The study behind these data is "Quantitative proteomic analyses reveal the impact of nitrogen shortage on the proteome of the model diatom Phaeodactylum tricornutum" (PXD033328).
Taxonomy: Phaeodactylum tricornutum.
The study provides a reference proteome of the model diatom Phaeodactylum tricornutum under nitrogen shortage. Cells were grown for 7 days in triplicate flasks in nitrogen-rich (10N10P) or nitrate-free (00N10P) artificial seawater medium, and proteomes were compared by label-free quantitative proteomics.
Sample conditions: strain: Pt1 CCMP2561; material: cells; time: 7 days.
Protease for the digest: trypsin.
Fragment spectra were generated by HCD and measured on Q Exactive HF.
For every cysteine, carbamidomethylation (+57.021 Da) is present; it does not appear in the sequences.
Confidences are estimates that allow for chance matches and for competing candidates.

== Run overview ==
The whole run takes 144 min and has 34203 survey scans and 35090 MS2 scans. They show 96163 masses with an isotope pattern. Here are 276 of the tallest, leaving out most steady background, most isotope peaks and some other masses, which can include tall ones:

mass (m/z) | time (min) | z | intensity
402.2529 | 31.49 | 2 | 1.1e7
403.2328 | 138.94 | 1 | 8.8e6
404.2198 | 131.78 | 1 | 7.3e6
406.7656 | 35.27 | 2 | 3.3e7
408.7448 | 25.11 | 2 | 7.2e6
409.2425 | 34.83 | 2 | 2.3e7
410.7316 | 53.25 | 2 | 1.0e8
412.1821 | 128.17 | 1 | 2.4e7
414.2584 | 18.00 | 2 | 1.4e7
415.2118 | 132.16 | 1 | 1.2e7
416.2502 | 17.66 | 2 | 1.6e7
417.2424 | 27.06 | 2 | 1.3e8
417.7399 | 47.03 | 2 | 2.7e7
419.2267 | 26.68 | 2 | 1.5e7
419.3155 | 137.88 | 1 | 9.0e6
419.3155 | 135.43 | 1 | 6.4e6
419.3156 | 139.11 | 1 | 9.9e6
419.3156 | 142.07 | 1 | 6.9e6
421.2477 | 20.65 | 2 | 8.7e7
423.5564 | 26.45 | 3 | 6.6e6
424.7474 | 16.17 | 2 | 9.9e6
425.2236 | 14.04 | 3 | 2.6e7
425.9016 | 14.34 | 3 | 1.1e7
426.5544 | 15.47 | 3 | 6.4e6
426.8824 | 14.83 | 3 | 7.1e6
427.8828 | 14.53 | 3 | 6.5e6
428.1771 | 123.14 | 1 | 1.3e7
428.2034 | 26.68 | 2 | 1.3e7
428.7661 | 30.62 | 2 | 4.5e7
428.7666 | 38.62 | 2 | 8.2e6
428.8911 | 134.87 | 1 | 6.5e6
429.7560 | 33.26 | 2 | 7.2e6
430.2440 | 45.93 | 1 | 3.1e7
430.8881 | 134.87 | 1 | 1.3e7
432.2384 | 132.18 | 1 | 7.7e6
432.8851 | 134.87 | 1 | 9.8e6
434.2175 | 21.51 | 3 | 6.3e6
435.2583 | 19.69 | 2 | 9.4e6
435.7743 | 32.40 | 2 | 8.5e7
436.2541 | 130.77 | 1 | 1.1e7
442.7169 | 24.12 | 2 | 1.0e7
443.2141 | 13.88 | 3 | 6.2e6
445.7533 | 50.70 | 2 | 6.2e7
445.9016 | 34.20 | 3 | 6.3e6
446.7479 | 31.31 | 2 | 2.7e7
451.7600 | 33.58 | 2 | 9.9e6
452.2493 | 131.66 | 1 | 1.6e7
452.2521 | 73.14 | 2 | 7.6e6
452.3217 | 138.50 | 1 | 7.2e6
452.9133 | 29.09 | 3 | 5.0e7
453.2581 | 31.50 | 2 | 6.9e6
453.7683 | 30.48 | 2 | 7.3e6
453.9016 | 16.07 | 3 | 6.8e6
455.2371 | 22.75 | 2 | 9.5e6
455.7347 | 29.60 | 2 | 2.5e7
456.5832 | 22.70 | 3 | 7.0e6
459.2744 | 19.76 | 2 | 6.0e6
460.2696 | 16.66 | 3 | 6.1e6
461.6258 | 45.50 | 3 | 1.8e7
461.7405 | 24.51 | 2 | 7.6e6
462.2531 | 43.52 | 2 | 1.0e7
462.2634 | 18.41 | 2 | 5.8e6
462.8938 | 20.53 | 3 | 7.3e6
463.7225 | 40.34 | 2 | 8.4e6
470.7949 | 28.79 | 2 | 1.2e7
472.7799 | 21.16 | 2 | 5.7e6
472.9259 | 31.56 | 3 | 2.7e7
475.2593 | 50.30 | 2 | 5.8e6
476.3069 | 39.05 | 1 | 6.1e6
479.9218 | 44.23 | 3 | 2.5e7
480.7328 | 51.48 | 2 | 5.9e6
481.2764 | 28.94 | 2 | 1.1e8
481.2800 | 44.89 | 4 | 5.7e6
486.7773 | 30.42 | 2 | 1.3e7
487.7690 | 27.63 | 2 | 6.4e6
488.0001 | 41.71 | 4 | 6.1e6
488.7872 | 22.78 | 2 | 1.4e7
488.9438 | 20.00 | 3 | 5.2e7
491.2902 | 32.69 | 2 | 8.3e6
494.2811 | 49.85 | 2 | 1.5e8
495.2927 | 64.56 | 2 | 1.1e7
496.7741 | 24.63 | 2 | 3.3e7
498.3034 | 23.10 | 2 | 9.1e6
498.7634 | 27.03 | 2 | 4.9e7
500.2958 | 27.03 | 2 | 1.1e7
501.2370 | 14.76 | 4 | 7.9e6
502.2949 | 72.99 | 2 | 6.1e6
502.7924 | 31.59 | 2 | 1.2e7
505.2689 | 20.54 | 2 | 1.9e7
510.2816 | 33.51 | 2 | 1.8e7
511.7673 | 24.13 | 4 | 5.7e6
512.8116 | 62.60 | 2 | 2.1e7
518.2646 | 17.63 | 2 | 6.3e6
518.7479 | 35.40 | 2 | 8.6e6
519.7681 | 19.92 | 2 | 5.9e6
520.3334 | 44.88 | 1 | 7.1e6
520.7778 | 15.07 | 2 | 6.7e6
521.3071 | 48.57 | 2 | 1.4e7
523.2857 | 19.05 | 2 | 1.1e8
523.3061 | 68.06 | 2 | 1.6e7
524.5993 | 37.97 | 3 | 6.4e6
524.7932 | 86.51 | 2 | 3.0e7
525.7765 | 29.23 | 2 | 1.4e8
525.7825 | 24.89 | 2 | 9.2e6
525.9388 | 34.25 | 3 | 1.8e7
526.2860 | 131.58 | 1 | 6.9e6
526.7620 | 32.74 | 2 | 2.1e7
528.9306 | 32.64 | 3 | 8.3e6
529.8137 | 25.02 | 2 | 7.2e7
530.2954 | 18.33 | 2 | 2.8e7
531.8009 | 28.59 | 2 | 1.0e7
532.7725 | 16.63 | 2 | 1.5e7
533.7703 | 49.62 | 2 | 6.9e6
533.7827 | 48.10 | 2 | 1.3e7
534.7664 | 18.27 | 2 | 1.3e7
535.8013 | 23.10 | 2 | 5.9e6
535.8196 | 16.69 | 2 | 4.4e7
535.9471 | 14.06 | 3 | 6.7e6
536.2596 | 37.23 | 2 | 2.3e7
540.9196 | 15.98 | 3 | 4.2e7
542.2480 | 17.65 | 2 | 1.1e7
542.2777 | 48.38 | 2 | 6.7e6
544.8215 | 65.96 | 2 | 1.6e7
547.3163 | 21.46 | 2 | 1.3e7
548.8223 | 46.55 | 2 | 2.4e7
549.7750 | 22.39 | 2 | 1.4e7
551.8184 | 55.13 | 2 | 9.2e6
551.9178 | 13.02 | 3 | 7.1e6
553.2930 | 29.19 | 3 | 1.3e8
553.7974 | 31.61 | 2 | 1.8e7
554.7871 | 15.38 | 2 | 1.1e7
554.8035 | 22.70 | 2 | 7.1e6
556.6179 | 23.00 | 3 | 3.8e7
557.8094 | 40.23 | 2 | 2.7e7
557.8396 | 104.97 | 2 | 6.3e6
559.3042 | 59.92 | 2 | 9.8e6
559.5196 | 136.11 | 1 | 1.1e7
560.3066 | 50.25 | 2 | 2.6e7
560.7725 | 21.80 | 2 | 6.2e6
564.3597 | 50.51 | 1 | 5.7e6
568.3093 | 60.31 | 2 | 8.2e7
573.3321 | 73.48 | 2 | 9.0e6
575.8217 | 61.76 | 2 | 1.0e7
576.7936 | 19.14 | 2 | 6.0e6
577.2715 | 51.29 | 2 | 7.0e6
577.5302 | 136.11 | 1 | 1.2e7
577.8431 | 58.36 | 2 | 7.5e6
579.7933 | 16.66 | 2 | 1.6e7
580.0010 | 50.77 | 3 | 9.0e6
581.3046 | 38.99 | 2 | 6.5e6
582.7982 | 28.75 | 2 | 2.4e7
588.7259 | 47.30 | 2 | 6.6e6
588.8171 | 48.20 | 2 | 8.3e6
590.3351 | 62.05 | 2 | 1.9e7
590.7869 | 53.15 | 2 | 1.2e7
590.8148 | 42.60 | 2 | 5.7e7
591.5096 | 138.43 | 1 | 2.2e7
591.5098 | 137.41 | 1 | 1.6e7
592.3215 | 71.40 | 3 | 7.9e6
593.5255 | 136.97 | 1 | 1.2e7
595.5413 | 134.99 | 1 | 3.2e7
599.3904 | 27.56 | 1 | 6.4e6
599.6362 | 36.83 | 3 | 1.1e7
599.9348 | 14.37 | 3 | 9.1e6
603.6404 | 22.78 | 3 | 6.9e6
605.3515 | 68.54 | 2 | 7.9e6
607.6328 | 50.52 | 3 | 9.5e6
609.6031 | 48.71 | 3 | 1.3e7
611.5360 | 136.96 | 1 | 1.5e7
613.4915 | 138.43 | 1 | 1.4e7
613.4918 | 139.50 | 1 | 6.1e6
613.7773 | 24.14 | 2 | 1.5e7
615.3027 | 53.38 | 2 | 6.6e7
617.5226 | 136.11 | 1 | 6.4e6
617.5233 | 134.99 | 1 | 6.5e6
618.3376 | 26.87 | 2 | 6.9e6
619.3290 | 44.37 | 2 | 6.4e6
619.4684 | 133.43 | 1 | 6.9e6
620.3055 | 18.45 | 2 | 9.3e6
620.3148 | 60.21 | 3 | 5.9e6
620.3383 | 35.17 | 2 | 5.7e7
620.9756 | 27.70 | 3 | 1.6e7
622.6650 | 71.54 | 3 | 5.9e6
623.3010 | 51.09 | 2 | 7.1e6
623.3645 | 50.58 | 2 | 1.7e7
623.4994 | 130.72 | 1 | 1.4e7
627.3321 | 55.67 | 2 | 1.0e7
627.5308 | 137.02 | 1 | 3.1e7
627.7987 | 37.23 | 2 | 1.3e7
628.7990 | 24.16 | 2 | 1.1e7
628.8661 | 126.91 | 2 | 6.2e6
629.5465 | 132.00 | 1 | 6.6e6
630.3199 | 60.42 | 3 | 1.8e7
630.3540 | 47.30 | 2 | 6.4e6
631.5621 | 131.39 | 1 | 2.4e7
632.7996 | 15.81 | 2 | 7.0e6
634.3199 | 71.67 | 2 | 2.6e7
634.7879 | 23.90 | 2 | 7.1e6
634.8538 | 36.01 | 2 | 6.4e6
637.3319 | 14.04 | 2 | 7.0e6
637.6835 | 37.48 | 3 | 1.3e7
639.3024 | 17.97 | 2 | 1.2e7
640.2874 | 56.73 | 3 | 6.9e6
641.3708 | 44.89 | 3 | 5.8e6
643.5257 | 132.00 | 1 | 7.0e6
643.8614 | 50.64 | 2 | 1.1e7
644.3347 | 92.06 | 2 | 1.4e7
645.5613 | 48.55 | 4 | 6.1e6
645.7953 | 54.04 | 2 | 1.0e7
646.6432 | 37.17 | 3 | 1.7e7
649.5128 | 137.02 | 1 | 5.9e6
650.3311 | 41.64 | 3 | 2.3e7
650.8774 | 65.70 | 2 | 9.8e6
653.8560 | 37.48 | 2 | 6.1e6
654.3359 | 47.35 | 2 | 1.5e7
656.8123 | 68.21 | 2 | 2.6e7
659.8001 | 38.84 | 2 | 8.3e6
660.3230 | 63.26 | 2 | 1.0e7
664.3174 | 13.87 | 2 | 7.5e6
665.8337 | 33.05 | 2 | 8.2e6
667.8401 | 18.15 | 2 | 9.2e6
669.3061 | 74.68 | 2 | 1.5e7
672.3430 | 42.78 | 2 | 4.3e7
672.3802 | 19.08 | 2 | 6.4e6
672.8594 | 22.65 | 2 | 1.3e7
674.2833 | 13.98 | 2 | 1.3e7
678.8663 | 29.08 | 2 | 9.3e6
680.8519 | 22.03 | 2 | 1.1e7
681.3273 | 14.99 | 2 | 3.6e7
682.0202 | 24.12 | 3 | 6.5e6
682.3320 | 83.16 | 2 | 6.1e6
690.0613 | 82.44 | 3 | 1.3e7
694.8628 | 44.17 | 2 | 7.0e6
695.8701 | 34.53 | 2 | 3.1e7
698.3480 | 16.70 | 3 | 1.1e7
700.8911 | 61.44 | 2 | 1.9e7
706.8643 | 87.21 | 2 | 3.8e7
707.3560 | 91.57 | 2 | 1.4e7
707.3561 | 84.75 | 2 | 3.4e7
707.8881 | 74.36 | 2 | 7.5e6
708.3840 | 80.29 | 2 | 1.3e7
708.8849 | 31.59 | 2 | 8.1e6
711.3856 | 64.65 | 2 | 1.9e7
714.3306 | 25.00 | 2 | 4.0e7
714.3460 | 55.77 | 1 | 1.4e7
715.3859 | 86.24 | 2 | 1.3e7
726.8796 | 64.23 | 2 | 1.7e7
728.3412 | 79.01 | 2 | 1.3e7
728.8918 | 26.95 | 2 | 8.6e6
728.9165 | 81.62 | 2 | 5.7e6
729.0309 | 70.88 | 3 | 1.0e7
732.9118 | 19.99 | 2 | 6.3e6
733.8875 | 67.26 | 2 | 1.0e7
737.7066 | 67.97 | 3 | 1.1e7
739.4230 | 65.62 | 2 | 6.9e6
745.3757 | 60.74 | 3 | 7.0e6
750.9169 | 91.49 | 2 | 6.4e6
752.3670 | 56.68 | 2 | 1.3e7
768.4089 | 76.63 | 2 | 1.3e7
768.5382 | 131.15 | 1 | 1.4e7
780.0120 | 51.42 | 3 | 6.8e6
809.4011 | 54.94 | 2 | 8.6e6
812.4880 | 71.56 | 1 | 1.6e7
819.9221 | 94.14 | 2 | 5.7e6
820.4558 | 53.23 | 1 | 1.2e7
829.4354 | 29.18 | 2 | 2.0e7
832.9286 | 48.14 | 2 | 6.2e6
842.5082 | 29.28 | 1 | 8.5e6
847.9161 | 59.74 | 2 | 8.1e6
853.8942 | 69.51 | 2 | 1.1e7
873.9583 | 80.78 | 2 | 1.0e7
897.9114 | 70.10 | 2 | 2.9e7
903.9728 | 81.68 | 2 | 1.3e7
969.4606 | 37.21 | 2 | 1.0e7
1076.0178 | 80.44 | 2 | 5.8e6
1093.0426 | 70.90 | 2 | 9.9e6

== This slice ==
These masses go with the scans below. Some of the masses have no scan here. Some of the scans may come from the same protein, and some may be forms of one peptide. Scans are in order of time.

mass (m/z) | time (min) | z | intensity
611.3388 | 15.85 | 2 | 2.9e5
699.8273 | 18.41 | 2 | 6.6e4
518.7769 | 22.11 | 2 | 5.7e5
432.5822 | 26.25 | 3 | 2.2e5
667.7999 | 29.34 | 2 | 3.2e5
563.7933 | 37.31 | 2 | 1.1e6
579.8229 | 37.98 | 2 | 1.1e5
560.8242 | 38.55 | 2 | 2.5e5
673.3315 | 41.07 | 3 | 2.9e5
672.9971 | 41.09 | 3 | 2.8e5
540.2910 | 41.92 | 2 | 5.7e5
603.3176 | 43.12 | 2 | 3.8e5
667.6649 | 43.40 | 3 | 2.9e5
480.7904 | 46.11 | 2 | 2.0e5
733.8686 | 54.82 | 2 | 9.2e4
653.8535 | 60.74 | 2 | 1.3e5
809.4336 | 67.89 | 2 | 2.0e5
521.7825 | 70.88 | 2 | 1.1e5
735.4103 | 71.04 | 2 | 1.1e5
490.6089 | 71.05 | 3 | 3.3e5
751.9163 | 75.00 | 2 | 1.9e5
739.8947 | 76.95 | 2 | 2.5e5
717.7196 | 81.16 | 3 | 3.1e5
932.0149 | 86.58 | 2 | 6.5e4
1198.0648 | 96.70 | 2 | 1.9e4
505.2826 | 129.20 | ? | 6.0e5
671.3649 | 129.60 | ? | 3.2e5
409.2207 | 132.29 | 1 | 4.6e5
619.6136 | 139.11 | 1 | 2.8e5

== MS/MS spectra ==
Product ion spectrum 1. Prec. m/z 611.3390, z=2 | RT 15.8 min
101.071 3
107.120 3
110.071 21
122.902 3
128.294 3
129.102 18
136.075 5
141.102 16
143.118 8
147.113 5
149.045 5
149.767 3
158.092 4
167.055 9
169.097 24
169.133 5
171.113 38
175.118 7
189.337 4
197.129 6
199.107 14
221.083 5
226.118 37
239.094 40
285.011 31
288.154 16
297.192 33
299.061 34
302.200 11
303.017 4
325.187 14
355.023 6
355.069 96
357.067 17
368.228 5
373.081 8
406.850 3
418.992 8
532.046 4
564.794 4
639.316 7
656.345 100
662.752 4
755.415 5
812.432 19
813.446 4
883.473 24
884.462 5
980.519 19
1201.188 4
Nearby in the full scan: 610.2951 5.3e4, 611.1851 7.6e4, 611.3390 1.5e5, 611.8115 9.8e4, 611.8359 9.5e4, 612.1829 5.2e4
Interpretation: VAAPAGVPQQQR
Confidence: confident
Could also be: -
Labelled peaks: 101.071 Q immonium; 143.118 a2+; 158.092 y1-NH3+; 171.113 b2+; 175.118 y1+; 226.118 PAG internal; 325.187 VPQ internal; 639.316 y5-NH3+; 656.345 y5+; 755.415 y6+; 812.432 y7+; 883.473 y8+; 980.519 y9+

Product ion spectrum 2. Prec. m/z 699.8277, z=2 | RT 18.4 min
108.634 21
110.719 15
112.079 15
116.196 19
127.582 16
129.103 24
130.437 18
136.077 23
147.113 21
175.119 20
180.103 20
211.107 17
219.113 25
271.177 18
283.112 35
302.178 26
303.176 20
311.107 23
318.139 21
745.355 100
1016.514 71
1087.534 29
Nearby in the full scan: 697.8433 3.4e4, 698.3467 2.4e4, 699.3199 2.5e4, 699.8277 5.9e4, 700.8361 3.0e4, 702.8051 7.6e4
Interpretation: M[+15.9949]YAGTLPTNNGSR picked at isotope +1
Confidence: leaning
Could also be: -
Labelled peaks: 136.077 Y immonium; 175.119 y1+; 283.112 a2+; 311.107 b2+; 745.355 y7+; 1016.514 y10+; 1087.534 y11+

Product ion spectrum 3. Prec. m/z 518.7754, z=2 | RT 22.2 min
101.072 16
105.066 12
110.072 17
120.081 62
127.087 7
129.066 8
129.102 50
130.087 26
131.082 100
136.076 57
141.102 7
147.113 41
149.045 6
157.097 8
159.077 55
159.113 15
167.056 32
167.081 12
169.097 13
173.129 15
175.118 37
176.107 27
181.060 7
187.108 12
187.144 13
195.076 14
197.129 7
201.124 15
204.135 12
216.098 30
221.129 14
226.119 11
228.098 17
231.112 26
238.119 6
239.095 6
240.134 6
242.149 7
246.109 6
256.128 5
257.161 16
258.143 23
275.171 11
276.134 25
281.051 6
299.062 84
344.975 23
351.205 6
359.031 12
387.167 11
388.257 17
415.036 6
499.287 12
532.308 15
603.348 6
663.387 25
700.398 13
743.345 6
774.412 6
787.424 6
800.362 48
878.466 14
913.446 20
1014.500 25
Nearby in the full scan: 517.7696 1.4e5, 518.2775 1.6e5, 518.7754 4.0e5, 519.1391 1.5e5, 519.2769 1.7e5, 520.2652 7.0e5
Interpretation: SASQFQLQK
Confidence: confident
Could also be: -
Labelled peaks: 101.072 Q immonium; 120.081 F immonium; 129.102 y1-H2O+; 130.087 y1-NH3+; 131.082 a2+; 147.113 y1+; 159.077 b2+; 228.098 b3-H2O+; 246.109 b3+; 257.161 y2-H2O+; 258.143 y2-NH3+; 275.171 y2+; 388.257 y3+; 499.287 y4-NH3+; 663.387 y5+; 774.412 y6-NH3+; 878.466 y7+

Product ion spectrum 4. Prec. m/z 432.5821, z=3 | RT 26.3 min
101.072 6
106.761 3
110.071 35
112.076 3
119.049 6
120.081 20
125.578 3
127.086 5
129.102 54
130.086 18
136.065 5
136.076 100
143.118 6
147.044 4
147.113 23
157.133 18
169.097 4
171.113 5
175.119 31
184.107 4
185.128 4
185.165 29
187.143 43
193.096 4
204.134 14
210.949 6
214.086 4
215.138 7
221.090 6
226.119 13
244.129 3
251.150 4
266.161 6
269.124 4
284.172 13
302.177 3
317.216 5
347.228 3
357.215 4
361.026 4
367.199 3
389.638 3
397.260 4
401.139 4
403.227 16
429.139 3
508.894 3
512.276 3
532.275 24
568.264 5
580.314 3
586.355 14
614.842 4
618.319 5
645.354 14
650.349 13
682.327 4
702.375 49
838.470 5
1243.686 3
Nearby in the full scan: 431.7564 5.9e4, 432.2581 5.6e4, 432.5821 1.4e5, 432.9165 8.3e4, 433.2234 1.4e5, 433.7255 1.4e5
Interpretation: TLDKLNVDIHK
Confidence: confident
Could also be: -
Labelled peaks: 110.071 H immonium; 129.102 y1-H2O+; 130.086 y1-NH3+; 147.113 y1+; 187.143 a2+; 215.138 b2+; 266.161 y2-H2O+; 284.172 y2+; 357.215 LDK internal; 397.260 y3+; 512.276 y4+; 838.470 y7+

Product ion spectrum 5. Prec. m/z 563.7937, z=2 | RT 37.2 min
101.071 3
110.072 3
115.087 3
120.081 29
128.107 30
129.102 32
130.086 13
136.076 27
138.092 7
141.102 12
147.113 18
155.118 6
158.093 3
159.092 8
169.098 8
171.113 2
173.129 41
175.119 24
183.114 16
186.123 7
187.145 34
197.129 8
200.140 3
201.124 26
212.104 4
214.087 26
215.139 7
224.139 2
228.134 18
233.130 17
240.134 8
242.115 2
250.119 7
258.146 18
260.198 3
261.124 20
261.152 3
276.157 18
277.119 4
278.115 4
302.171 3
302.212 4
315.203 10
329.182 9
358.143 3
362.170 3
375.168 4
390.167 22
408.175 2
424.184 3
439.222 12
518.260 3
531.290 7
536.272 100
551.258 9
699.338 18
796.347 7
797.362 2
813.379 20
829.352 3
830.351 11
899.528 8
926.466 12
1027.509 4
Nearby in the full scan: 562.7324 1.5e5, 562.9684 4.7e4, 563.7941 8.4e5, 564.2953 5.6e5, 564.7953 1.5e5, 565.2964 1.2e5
Interpretation: VTINYPYEK
Confidence: confident
Could also be: -
Labelled peaks: 129.102 y1-H2O+; 130.086 y1-NH3+; 136.076 Y immonium; 147.113 y1+; 173.129 a2+; 183.114 b2-H2O+; 187.145 TI-CO internal; 197.129 TI-H2O internal; 200.140 IN-CO internal; 201.124 b2+; 215.139 TI internal; 228.134 IN internal; 233.130 YP-CO internal; 250.119 NY-CO internal; 258.146 y2-H2O+; 261.124 YP internal; 276.157 y2+; 278.115 NY internal; 329.182 TIN internal; 375.168 NYP internal; 390.167 PYE internal; 424.184 YPY internal; 439.222 y3+; 518.260 y4-H2O+; 536.272 y4+; 699.338 y5+; 796.347 y6-NH3+; 813.379 y6+; 926.466 y7+; 1027.509 y8+

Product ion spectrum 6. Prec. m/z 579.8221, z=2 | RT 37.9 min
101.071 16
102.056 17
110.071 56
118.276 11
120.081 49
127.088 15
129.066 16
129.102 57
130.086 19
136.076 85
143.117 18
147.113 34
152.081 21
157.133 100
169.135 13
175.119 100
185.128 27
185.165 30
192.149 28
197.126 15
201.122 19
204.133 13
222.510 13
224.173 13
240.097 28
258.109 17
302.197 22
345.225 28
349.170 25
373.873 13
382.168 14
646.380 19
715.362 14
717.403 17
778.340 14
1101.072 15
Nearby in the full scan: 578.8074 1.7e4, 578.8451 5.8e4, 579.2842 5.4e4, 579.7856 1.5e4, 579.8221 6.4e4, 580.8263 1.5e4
Interpretation: ALEQAAILSDK
Confidence: confident
Could also be: -
Labelled peaks: 101.071 Q immonium; 102.056 E immonium; 129.102 y1-H2O+; 130.086 y1-NH3+; 147.113 y1+; 157.133 a2+; 185.128 b2+; 349.170 y3+; 646.380 y6+; 717.403 y7+

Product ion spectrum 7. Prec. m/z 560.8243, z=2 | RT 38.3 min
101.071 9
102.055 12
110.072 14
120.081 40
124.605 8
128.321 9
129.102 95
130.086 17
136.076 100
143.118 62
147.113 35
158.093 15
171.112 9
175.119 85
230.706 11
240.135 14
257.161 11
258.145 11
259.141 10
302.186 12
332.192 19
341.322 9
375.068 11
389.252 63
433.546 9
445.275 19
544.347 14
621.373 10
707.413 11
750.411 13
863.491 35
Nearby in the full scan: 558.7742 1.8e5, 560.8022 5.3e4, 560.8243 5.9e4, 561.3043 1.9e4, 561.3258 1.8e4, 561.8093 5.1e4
Interpretation: KEIELYIGR
Confidence: confident
Could also be: -
Labelled peaks: 102.055 E immonium; 136.076 Y immonium; 158.093 y1-NH3+; 175.119 y1+; 240.135 b2-H2O+; 258.145 b2+; 621.373 y5+; 750.411 y6+; 863.491 y7+

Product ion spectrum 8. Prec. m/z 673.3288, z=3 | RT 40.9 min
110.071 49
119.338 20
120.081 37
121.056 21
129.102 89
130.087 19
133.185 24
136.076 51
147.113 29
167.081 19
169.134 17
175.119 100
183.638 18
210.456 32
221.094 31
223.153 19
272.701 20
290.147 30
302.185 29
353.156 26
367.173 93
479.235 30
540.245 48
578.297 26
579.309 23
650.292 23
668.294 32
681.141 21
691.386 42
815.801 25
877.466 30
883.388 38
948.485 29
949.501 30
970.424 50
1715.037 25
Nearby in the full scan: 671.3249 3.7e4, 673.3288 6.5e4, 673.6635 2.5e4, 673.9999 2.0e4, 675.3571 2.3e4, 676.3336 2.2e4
Interpretation: GANVHVIADAVSSQQSYDR picked at isotope +1
Confidence: confident
Could also be: -
Labelled peaks: 110.071 H immonium; 136.076 Y immonium; 175.119 y1+; 290.147 y2+; 479.235 b5+; 540.245 y4+; 578.297 b6+; 650.292 y5-H2O+; 668.294 y5+; 691.386 b7+; 877.466 b9+; 883.388 y7+; 948.485 b10+; 970.424 y8+

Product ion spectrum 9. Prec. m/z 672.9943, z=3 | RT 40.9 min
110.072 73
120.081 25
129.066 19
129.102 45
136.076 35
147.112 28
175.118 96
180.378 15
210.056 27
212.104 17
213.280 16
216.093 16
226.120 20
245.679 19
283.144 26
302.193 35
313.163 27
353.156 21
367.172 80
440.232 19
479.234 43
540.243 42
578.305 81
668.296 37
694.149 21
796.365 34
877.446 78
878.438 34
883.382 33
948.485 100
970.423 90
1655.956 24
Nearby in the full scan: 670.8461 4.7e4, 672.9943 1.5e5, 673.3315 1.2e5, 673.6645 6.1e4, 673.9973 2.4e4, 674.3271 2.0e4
Interpretation: GANVHVIADAVSSQQSYDR
Confidence: confident
Could also be: -
Labelled peaks: 110.072 H immonium; 129.066 b2+; 136.076 Y immonium; 175.118 y1+; 479.234 b5+; 540.243 y4+; 578.305 b6+; 668.296 y5+; 796.365 y6+; 877.446 b9+; 883.382 y7+; 948.485 b10+; 970.423 y8+

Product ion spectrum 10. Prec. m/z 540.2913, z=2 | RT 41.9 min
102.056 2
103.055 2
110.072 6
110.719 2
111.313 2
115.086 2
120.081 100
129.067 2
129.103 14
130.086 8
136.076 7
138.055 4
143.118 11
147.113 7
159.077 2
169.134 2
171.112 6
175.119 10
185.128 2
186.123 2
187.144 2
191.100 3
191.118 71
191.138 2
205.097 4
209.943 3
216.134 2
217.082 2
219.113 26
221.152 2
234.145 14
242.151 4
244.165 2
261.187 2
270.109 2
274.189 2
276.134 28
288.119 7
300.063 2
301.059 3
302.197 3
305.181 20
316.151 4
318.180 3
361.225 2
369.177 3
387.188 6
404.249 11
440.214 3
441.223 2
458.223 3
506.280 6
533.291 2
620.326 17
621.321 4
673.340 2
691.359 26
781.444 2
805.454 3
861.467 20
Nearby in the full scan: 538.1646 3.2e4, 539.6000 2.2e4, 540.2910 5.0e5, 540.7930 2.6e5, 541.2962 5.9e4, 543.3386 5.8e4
Interpretation: AFGLASEVASK
Confidence: confident
Could also be: -
Labelled peaks: 102.056 E immonium; 120.081 F immonium; 129.103 y1-H2O+; 130.086 y1-NH3+; 143.118 GL-CO internal; 147.113 y1+; 159.077 AS internal; 171.112 GL internal; 185.128 LA internal; 191.118 a2+; 205.097 FG internal; 216.134 y2-H2O+; 217.082 SE internal; 219.113 b2+; 234.145 y2+; 242.151 GLA internal; 270.109 ASE-H2O internal; 276.134 b3+; 288.119 ASE internal; 305.181 y3+; 316.151 SEV internal; 318.180 FGL internal; 387.188 ASEV internal; 404.249 y4+; 533.291 y5+; 620.326 y6+; 691.359 y7+; 861.467 y9+

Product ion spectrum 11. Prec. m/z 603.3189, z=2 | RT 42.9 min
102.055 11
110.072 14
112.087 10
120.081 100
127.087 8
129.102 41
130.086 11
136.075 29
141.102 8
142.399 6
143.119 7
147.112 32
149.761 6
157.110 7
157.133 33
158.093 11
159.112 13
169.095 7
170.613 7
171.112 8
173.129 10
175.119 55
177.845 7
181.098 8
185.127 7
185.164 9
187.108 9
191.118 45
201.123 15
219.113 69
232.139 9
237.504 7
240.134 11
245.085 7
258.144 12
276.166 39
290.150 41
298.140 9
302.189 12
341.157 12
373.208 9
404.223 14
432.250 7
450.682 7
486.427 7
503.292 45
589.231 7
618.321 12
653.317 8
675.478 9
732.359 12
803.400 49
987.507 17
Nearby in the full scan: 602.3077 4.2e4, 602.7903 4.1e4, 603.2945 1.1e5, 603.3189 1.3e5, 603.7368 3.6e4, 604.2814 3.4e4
Interpretation: AFAIANDVATGR
Confidence: confident
Could also be: -
Labelled peaks: 112.087 R-NH3 immonium; 120.081 F immonium; 143.119 VA-CO internal; 157.110 y1-H2O+; 157.133 AI-CO internal; 158.093 y1-NH3+; 171.112 VA internal; 175.119 y1+; 185.127 AI internal; 191.118 a2+; 219.113 b2+; 232.139 y2+; 290.150 b3+; 404.223 y4+; 503.292 y5+; 618.321 y6+; 732.359 y7+; 803.400 y8+; 987.507 y10+

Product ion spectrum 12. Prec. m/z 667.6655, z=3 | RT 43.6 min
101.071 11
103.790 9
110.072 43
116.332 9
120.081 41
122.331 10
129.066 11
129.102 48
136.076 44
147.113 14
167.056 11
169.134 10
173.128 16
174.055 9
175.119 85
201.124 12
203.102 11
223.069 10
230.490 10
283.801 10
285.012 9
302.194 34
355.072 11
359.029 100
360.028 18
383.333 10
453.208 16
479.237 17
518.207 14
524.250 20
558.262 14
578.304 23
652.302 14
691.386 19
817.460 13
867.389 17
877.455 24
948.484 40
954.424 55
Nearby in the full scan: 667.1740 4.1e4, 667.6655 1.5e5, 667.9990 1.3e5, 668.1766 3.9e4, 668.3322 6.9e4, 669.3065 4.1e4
Interpretation: GANVHVIADAVSSQQAYDR
Confidence: confident
Could also be: -
Labelled peaks: 101.071 a2+; 110.072 H immonium; 129.066 b2+; 136.076 Y immonium; 175.119 y1+; 453.208 y3+; 479.237 b5+; 524.250 y4+; 578.304 b6+; 652.302 y5+; 691.386 b7+; 867.389 y7+; 877.455 b9+; 948.484 b10+; 954.424 y8+

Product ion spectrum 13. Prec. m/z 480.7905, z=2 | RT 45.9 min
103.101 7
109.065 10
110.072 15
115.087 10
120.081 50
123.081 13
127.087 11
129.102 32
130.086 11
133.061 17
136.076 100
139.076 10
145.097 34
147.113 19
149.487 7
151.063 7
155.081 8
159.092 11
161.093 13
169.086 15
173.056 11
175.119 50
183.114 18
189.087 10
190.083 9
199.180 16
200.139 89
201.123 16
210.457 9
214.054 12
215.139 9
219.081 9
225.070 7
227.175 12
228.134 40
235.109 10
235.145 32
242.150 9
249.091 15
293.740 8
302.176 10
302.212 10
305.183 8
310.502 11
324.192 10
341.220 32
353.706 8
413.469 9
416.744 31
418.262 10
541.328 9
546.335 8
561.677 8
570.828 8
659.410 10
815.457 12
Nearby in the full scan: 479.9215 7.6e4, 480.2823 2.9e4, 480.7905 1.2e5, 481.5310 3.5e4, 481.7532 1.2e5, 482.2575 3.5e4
Interpretation: TSLLQLSAK
Confidence: fairly confident
Could also be: -
Labelled peaks: 129.102 y1-H2O+; 130.086 y1-NH3+; 147.113 y1+; 161.093 a2+; 189.087 b2+; 200.139 y2-H2O+; 201.123 y2-NH3+; 302.176 b3+; 305.183 y3+; 418.262 y4+; 659.410 y6+

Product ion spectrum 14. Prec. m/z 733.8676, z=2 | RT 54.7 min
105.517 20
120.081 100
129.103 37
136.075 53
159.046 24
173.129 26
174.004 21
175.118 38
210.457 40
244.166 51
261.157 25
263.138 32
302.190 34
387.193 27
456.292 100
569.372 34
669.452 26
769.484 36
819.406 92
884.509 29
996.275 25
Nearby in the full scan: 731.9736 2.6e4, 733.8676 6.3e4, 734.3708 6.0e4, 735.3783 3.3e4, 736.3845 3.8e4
Interpretation: GQSYM[+15.9949]DTVLPAIR
Confidence: fairly confident
Could also be: -
Labelled peaks: 136.075 Y immonium; 175.118 y1+; 456.292 y4+; 569.372 y5+; 769.484 y7+; 884.509 y8+

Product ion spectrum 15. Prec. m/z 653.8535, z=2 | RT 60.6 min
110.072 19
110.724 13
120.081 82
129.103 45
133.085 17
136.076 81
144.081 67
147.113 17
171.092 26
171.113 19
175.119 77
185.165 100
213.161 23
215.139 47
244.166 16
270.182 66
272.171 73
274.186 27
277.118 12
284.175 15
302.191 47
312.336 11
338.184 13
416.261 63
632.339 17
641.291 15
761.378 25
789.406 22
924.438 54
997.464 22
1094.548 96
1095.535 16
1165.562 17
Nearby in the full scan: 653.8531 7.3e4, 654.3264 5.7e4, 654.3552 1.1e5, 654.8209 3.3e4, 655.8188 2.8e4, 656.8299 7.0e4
Interpretation: VLGLYETDAGLR
Confidence: confident
Could also be: -
Labelled peaks: 136.076 Y immonium; 171.113 LG internal; 175.119 y1+; 185.165 a2+; 213.161 b2+; 270.182 b3+; 416.261 y4+; 632.339 y6+; 761.378 y7+; 924.438 y8+; 1094.548 y10+

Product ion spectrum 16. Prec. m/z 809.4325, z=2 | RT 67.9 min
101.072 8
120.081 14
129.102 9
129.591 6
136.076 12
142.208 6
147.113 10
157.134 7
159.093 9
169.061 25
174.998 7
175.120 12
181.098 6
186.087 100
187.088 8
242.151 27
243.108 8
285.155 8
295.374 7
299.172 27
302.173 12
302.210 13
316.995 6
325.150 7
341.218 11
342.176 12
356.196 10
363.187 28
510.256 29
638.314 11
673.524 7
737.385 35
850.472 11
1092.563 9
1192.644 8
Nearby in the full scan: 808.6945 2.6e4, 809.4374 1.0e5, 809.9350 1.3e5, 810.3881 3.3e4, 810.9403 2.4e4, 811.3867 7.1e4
Interpretation: GQLQVNQIVQFSEK
Confidence: confident
Could also be: -
Labelled peaks: 101.072 Q immonium; 120.081 F immonium; 129.102 y1-H2O+; 147.113 y1+; 169.061 b2-NH3+; 186.087 b2+; 242.151 QL internal; 243.108 NQ internal; 299.172 b3+; 341.218 LQV internal; 342.176 QVN internal; 356.196 NQI internal; 363.187 y3+; 510.256 y4+; 638.314 y5+; 737.385 y6+; 850.472 y7+; 1092.563 y9+

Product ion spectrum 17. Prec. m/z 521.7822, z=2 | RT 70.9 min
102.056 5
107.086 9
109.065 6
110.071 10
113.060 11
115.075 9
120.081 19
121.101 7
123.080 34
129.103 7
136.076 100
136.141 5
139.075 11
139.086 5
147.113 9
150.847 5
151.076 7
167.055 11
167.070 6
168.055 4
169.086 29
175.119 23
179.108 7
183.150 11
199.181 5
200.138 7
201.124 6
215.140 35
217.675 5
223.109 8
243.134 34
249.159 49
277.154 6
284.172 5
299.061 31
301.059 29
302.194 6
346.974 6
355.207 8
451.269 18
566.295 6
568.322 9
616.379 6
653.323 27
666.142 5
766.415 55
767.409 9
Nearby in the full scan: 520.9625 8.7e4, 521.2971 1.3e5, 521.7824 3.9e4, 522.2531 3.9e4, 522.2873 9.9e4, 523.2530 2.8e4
Interpretation: YLLSDYIR
Confidence: confident
Could also be: -
Labelled peaks: 136.076 Y immonium; 175.119 y1+; 249.159 a2+; 277.154 b2+; 451.269 y3+; 566.295 y4+; 653.323 y5+; 766.415 y6+

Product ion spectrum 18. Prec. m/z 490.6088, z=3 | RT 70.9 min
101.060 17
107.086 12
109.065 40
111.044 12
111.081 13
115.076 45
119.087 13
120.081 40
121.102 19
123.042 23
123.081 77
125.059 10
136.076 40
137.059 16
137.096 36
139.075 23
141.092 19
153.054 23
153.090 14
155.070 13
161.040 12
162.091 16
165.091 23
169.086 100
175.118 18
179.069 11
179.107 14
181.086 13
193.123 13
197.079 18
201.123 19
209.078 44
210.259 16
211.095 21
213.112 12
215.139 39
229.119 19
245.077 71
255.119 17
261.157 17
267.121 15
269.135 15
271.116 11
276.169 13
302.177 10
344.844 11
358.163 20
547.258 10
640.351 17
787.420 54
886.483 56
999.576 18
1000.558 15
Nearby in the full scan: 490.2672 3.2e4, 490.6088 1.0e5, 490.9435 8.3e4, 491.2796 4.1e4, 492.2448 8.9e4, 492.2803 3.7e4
Interpretation: IDEIIVFNHLTR
Confidence: confident
Could also be: -
Labelled peaks: 120.081 F immonium; 175.118 y1+; 201.123 a2+; 229.119 b2+; 276.169 y2+; 358.163 b3+; 640.351 y5+; 787.420 y6+; 886.483 y7+; 999.576 y8+

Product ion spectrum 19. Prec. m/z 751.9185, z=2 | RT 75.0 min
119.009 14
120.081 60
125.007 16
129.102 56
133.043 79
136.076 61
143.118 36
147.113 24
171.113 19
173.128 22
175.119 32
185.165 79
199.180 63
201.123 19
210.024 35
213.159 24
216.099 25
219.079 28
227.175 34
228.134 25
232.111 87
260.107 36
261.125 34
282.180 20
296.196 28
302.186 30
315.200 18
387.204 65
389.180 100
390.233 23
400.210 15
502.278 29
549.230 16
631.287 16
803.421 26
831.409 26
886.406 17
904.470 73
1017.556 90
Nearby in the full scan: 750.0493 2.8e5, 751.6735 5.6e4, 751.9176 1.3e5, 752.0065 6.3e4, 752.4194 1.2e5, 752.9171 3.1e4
Interpretation: LLCVLTANDLSGVK
Confidence: confident
Could also be: -
Labelled peaks: 129.102 y1-H2O+; 133.043 C(cam) immonium; 147.113 y1+; 199.180 a2+; 227.175 b2+; 387.204 b3+; 390.233 y4+; 803.421 y8+; 904.470 y9+; 1017.556 y10+

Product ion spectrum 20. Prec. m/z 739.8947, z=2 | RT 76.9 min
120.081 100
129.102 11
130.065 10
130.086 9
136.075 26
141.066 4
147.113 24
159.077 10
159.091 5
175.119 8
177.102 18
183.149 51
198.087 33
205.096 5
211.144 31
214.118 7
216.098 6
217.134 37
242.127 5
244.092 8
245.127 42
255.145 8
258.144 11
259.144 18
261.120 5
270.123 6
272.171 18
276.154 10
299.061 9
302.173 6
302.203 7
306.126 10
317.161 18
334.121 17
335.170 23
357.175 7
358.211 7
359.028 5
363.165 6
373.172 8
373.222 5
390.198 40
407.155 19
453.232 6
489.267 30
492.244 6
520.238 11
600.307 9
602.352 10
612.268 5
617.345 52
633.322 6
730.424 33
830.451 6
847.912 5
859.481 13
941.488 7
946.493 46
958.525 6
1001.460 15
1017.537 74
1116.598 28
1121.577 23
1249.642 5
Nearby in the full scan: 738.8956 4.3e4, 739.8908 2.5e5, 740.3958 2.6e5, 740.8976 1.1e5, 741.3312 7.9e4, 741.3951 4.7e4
Interpretation: FPIYQDIIVNEK
Confidence: fairly confident
Could also be: -
Labelled peaks: 120.081 F immonium; 129.102 y1-H2O+; 130.086 y1-NH3+; 136.075 Y immonium; 147.113 y1+; 217.134 a2+; 245.127 b2+; 258.144 y2-H2O+; 276.154 y2+; 357.175 QDI internal; 358.211 b3+; 373.172 y3-NH3+; 390.198 y3+; 407.155 YQD internal; 489.267 y4+; 520.238 IYQD internal; 602.352 y5+; 830.451 y7+; 941.488 y8-NH3+; 958.525 y8+; 1121.577 y9+

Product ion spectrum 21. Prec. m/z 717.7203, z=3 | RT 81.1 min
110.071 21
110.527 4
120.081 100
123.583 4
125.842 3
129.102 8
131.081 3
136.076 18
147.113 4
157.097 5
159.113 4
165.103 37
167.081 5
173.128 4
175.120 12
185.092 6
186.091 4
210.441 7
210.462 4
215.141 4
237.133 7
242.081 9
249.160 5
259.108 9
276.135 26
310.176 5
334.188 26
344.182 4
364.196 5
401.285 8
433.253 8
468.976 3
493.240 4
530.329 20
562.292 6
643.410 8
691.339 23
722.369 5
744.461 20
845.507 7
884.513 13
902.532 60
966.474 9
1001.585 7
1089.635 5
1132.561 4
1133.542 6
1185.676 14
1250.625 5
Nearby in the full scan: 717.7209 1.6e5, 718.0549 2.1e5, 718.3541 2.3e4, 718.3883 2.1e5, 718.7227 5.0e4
Interpretation: FQPVHVEEPSVGTTIEILR
Confidence: confident
Could also be: -
Labelled peaks: 110.071 H immonium; 120.081 F immonium; 129.102 VG-CO internal; 157.097 VG internal; 167.081 PS-H2O internal; 175.120 y1+; 185.092 PS internal; 215.141 TI internal; 237.133 VH internal; 259.108 b2-NH3+; 276.135 b2+; 334.188 PVH internal; 344.182 TIE internal; 401.285 y3+; 433.253 PVHV internal; 530.329 y4+; 643.410 y5+; 691.339 PVHVEE internal; 744.461 y6+; 845.507 y7+; 884.513 y8-H2O+; 902.532 y8+; 966.474 b8+; 1001.585 y9+; 1132.561 b10-H2O+; 1133.542 b10-NH3+; 1185.676 y11+

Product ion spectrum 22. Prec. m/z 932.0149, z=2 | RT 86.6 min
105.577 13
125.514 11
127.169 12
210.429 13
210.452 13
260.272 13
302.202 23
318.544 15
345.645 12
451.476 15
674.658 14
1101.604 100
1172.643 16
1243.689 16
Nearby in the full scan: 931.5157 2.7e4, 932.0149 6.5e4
Interpretation: YTAAVLAAPPSALLYANR picked at isotope +1
Confidence: tentative
Could also be: -
Labelled peaks: 1101.604 y10+; 1172.643 y11+; 1243.689 y12+

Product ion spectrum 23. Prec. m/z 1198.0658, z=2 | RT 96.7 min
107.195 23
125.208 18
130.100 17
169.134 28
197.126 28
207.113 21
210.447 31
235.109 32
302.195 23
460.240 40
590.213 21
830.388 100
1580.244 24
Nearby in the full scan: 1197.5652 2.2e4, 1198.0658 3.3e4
Interpretation: SFVPVFTTYTDSAFPSDAPTDK picked at isotope +2
Confidence: tentative
Could also be: -
Labelled peaks: 169.134 VP-CO internal; 197.126 VP internal; 207.113 a2+; 235.109 b2+; 460.240 y4+; 830.388 y8+

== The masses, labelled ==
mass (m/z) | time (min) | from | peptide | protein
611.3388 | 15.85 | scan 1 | VAAPAGVPQQQR | J domain-containing protein (B7FQR3)
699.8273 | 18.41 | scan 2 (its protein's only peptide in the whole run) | M[+15.9949]YAGTLPTNNGSR picked at isotope +1 (uncertain) | Carboxypeptidase (A0A8J9SH65), if the peptide is right (rests on one peptide)
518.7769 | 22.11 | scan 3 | SASQFQLQK | J domain-containing protein (B7FQR3)
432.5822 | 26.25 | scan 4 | TLDKLNVDIHK | clpC
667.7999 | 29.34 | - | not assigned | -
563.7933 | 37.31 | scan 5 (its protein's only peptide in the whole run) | VTINYPYEK | 4Fe-4S ferredoxin-type domain-containing protein (A0A8J9X1R0) (rests on one peptide)
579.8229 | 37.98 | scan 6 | ALEQAAILSDK | clpC
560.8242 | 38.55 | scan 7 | KEIELYIGR | clpC
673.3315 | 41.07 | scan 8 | GANVHVIADAVSSQQSYDR picked at isotope +1 | Isochorismatase-like domain-containing protein (A0A8J9T9B2)
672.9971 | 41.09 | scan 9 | GANVHVIADAVSSQQSYDR | Isochorismatase-like domain-containing protein (A0A8J9T9B2)
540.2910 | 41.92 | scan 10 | AFGLASEVASK | SHSP domain-containing protein (B7G195)
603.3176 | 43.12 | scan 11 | AFAIANDVATGR | SHSP domain-containing protein (B7G195)
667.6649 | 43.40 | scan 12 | GANVHVIADAVSSQQAYDR | a variant or close relative of Isochorismatase-like domain-containing protein (A0A8J9T9B2)
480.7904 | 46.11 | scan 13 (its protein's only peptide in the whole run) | TSLLQLSAK | Dienelactone hydrolase domain-containing protein (B7G0H0) (rests on one peptide)
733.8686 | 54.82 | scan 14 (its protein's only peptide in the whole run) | GQSYM[+15.9949]DTVLPAIR | Carboxypeptidase (A0A8J9SH65) (rests on one peptide)
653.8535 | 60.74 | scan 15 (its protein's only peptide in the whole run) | VLGLYETDAGLR | a variant or close relative of Uncharacterized protein (A0A8J9TEN4) (rests on one peptide)
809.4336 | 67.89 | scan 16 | GQLQVNQIVQFSEK | Plastid lipid-associated protein/fibrillin conserved domain-containing protein (B7FV52)
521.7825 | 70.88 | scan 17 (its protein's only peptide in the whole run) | YLLSDYIR | Uncharacterized protein (A0A8J9SNP0) (rests on one peptide)
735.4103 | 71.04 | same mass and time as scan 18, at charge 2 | IDEIIVFNHLTR | clpC
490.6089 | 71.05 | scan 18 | IDEIIVFNHLTR | clpC
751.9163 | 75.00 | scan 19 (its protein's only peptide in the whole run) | LLCVLTANDLSGVK | CRAL-TRIO domain-containing protein (A0A8J9X4X9) (rests on one peptide)
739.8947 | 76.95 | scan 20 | FPIYQDIIVNEK | Plastid lipid-associated protein/fibrillin conserved domain-containing protein (B7FV52)
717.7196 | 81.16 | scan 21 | FQPVHVEEPSVGTTIEILR | clpC
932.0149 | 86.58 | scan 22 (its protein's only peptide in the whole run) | YTAAVLAAPPSALLYANR picked at isotope +1 (uncertain) | Uncharacterized protein (A0A8J9SWS6), if the peptide is right (rests on one peptide)
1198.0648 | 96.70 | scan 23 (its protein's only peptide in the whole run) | SFVPVFTTYTDSAFPSDAPTDK picked at isotope +2 (uncertain) | Uncharacterized protein (A0A8J9T4J4), if the peptide is right (rests on one peptide)
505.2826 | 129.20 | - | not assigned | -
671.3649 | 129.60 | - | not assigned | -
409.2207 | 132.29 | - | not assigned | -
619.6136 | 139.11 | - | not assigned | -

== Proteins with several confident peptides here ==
- Scans 1 and 3: 2 peptides of J domain-containing protein (PHATRDRAFT_43133, B7FQR3). These scans cover residues 98-106 and 198-209 of its 479 residues.
- Scans 4, 6, 7, 18 and 21: 5 peptides of ATP-dependent clp protease ATP-binding subunit (clpC, A0A6B9XNB8). These scans cover residues 61-69, 123-133, 344-362, 380-390 and 743-754 of its 926 residues.
- Scans 8, 9 and 12: 2 peptides of Isochorismatase-like domain-containing protein (PTTT1_LOCUS13558, A0A8J9T9B2) or of its close relatives.
- Scans 10 and 11: 2 peptides of SHSP domain-containing protein (PHATRDRAFT_46448, B7G195). These scans cover residues 91-101 and 124-135 of its 281 residues.
- Scans 16 and 20: 2 peptides of Plastid lipid-associated protein/fibrillin conserved domain-containing protein (PHATRDRAFT_44977, B7FV52). These scans cover residues 118-143 of its 236 residues.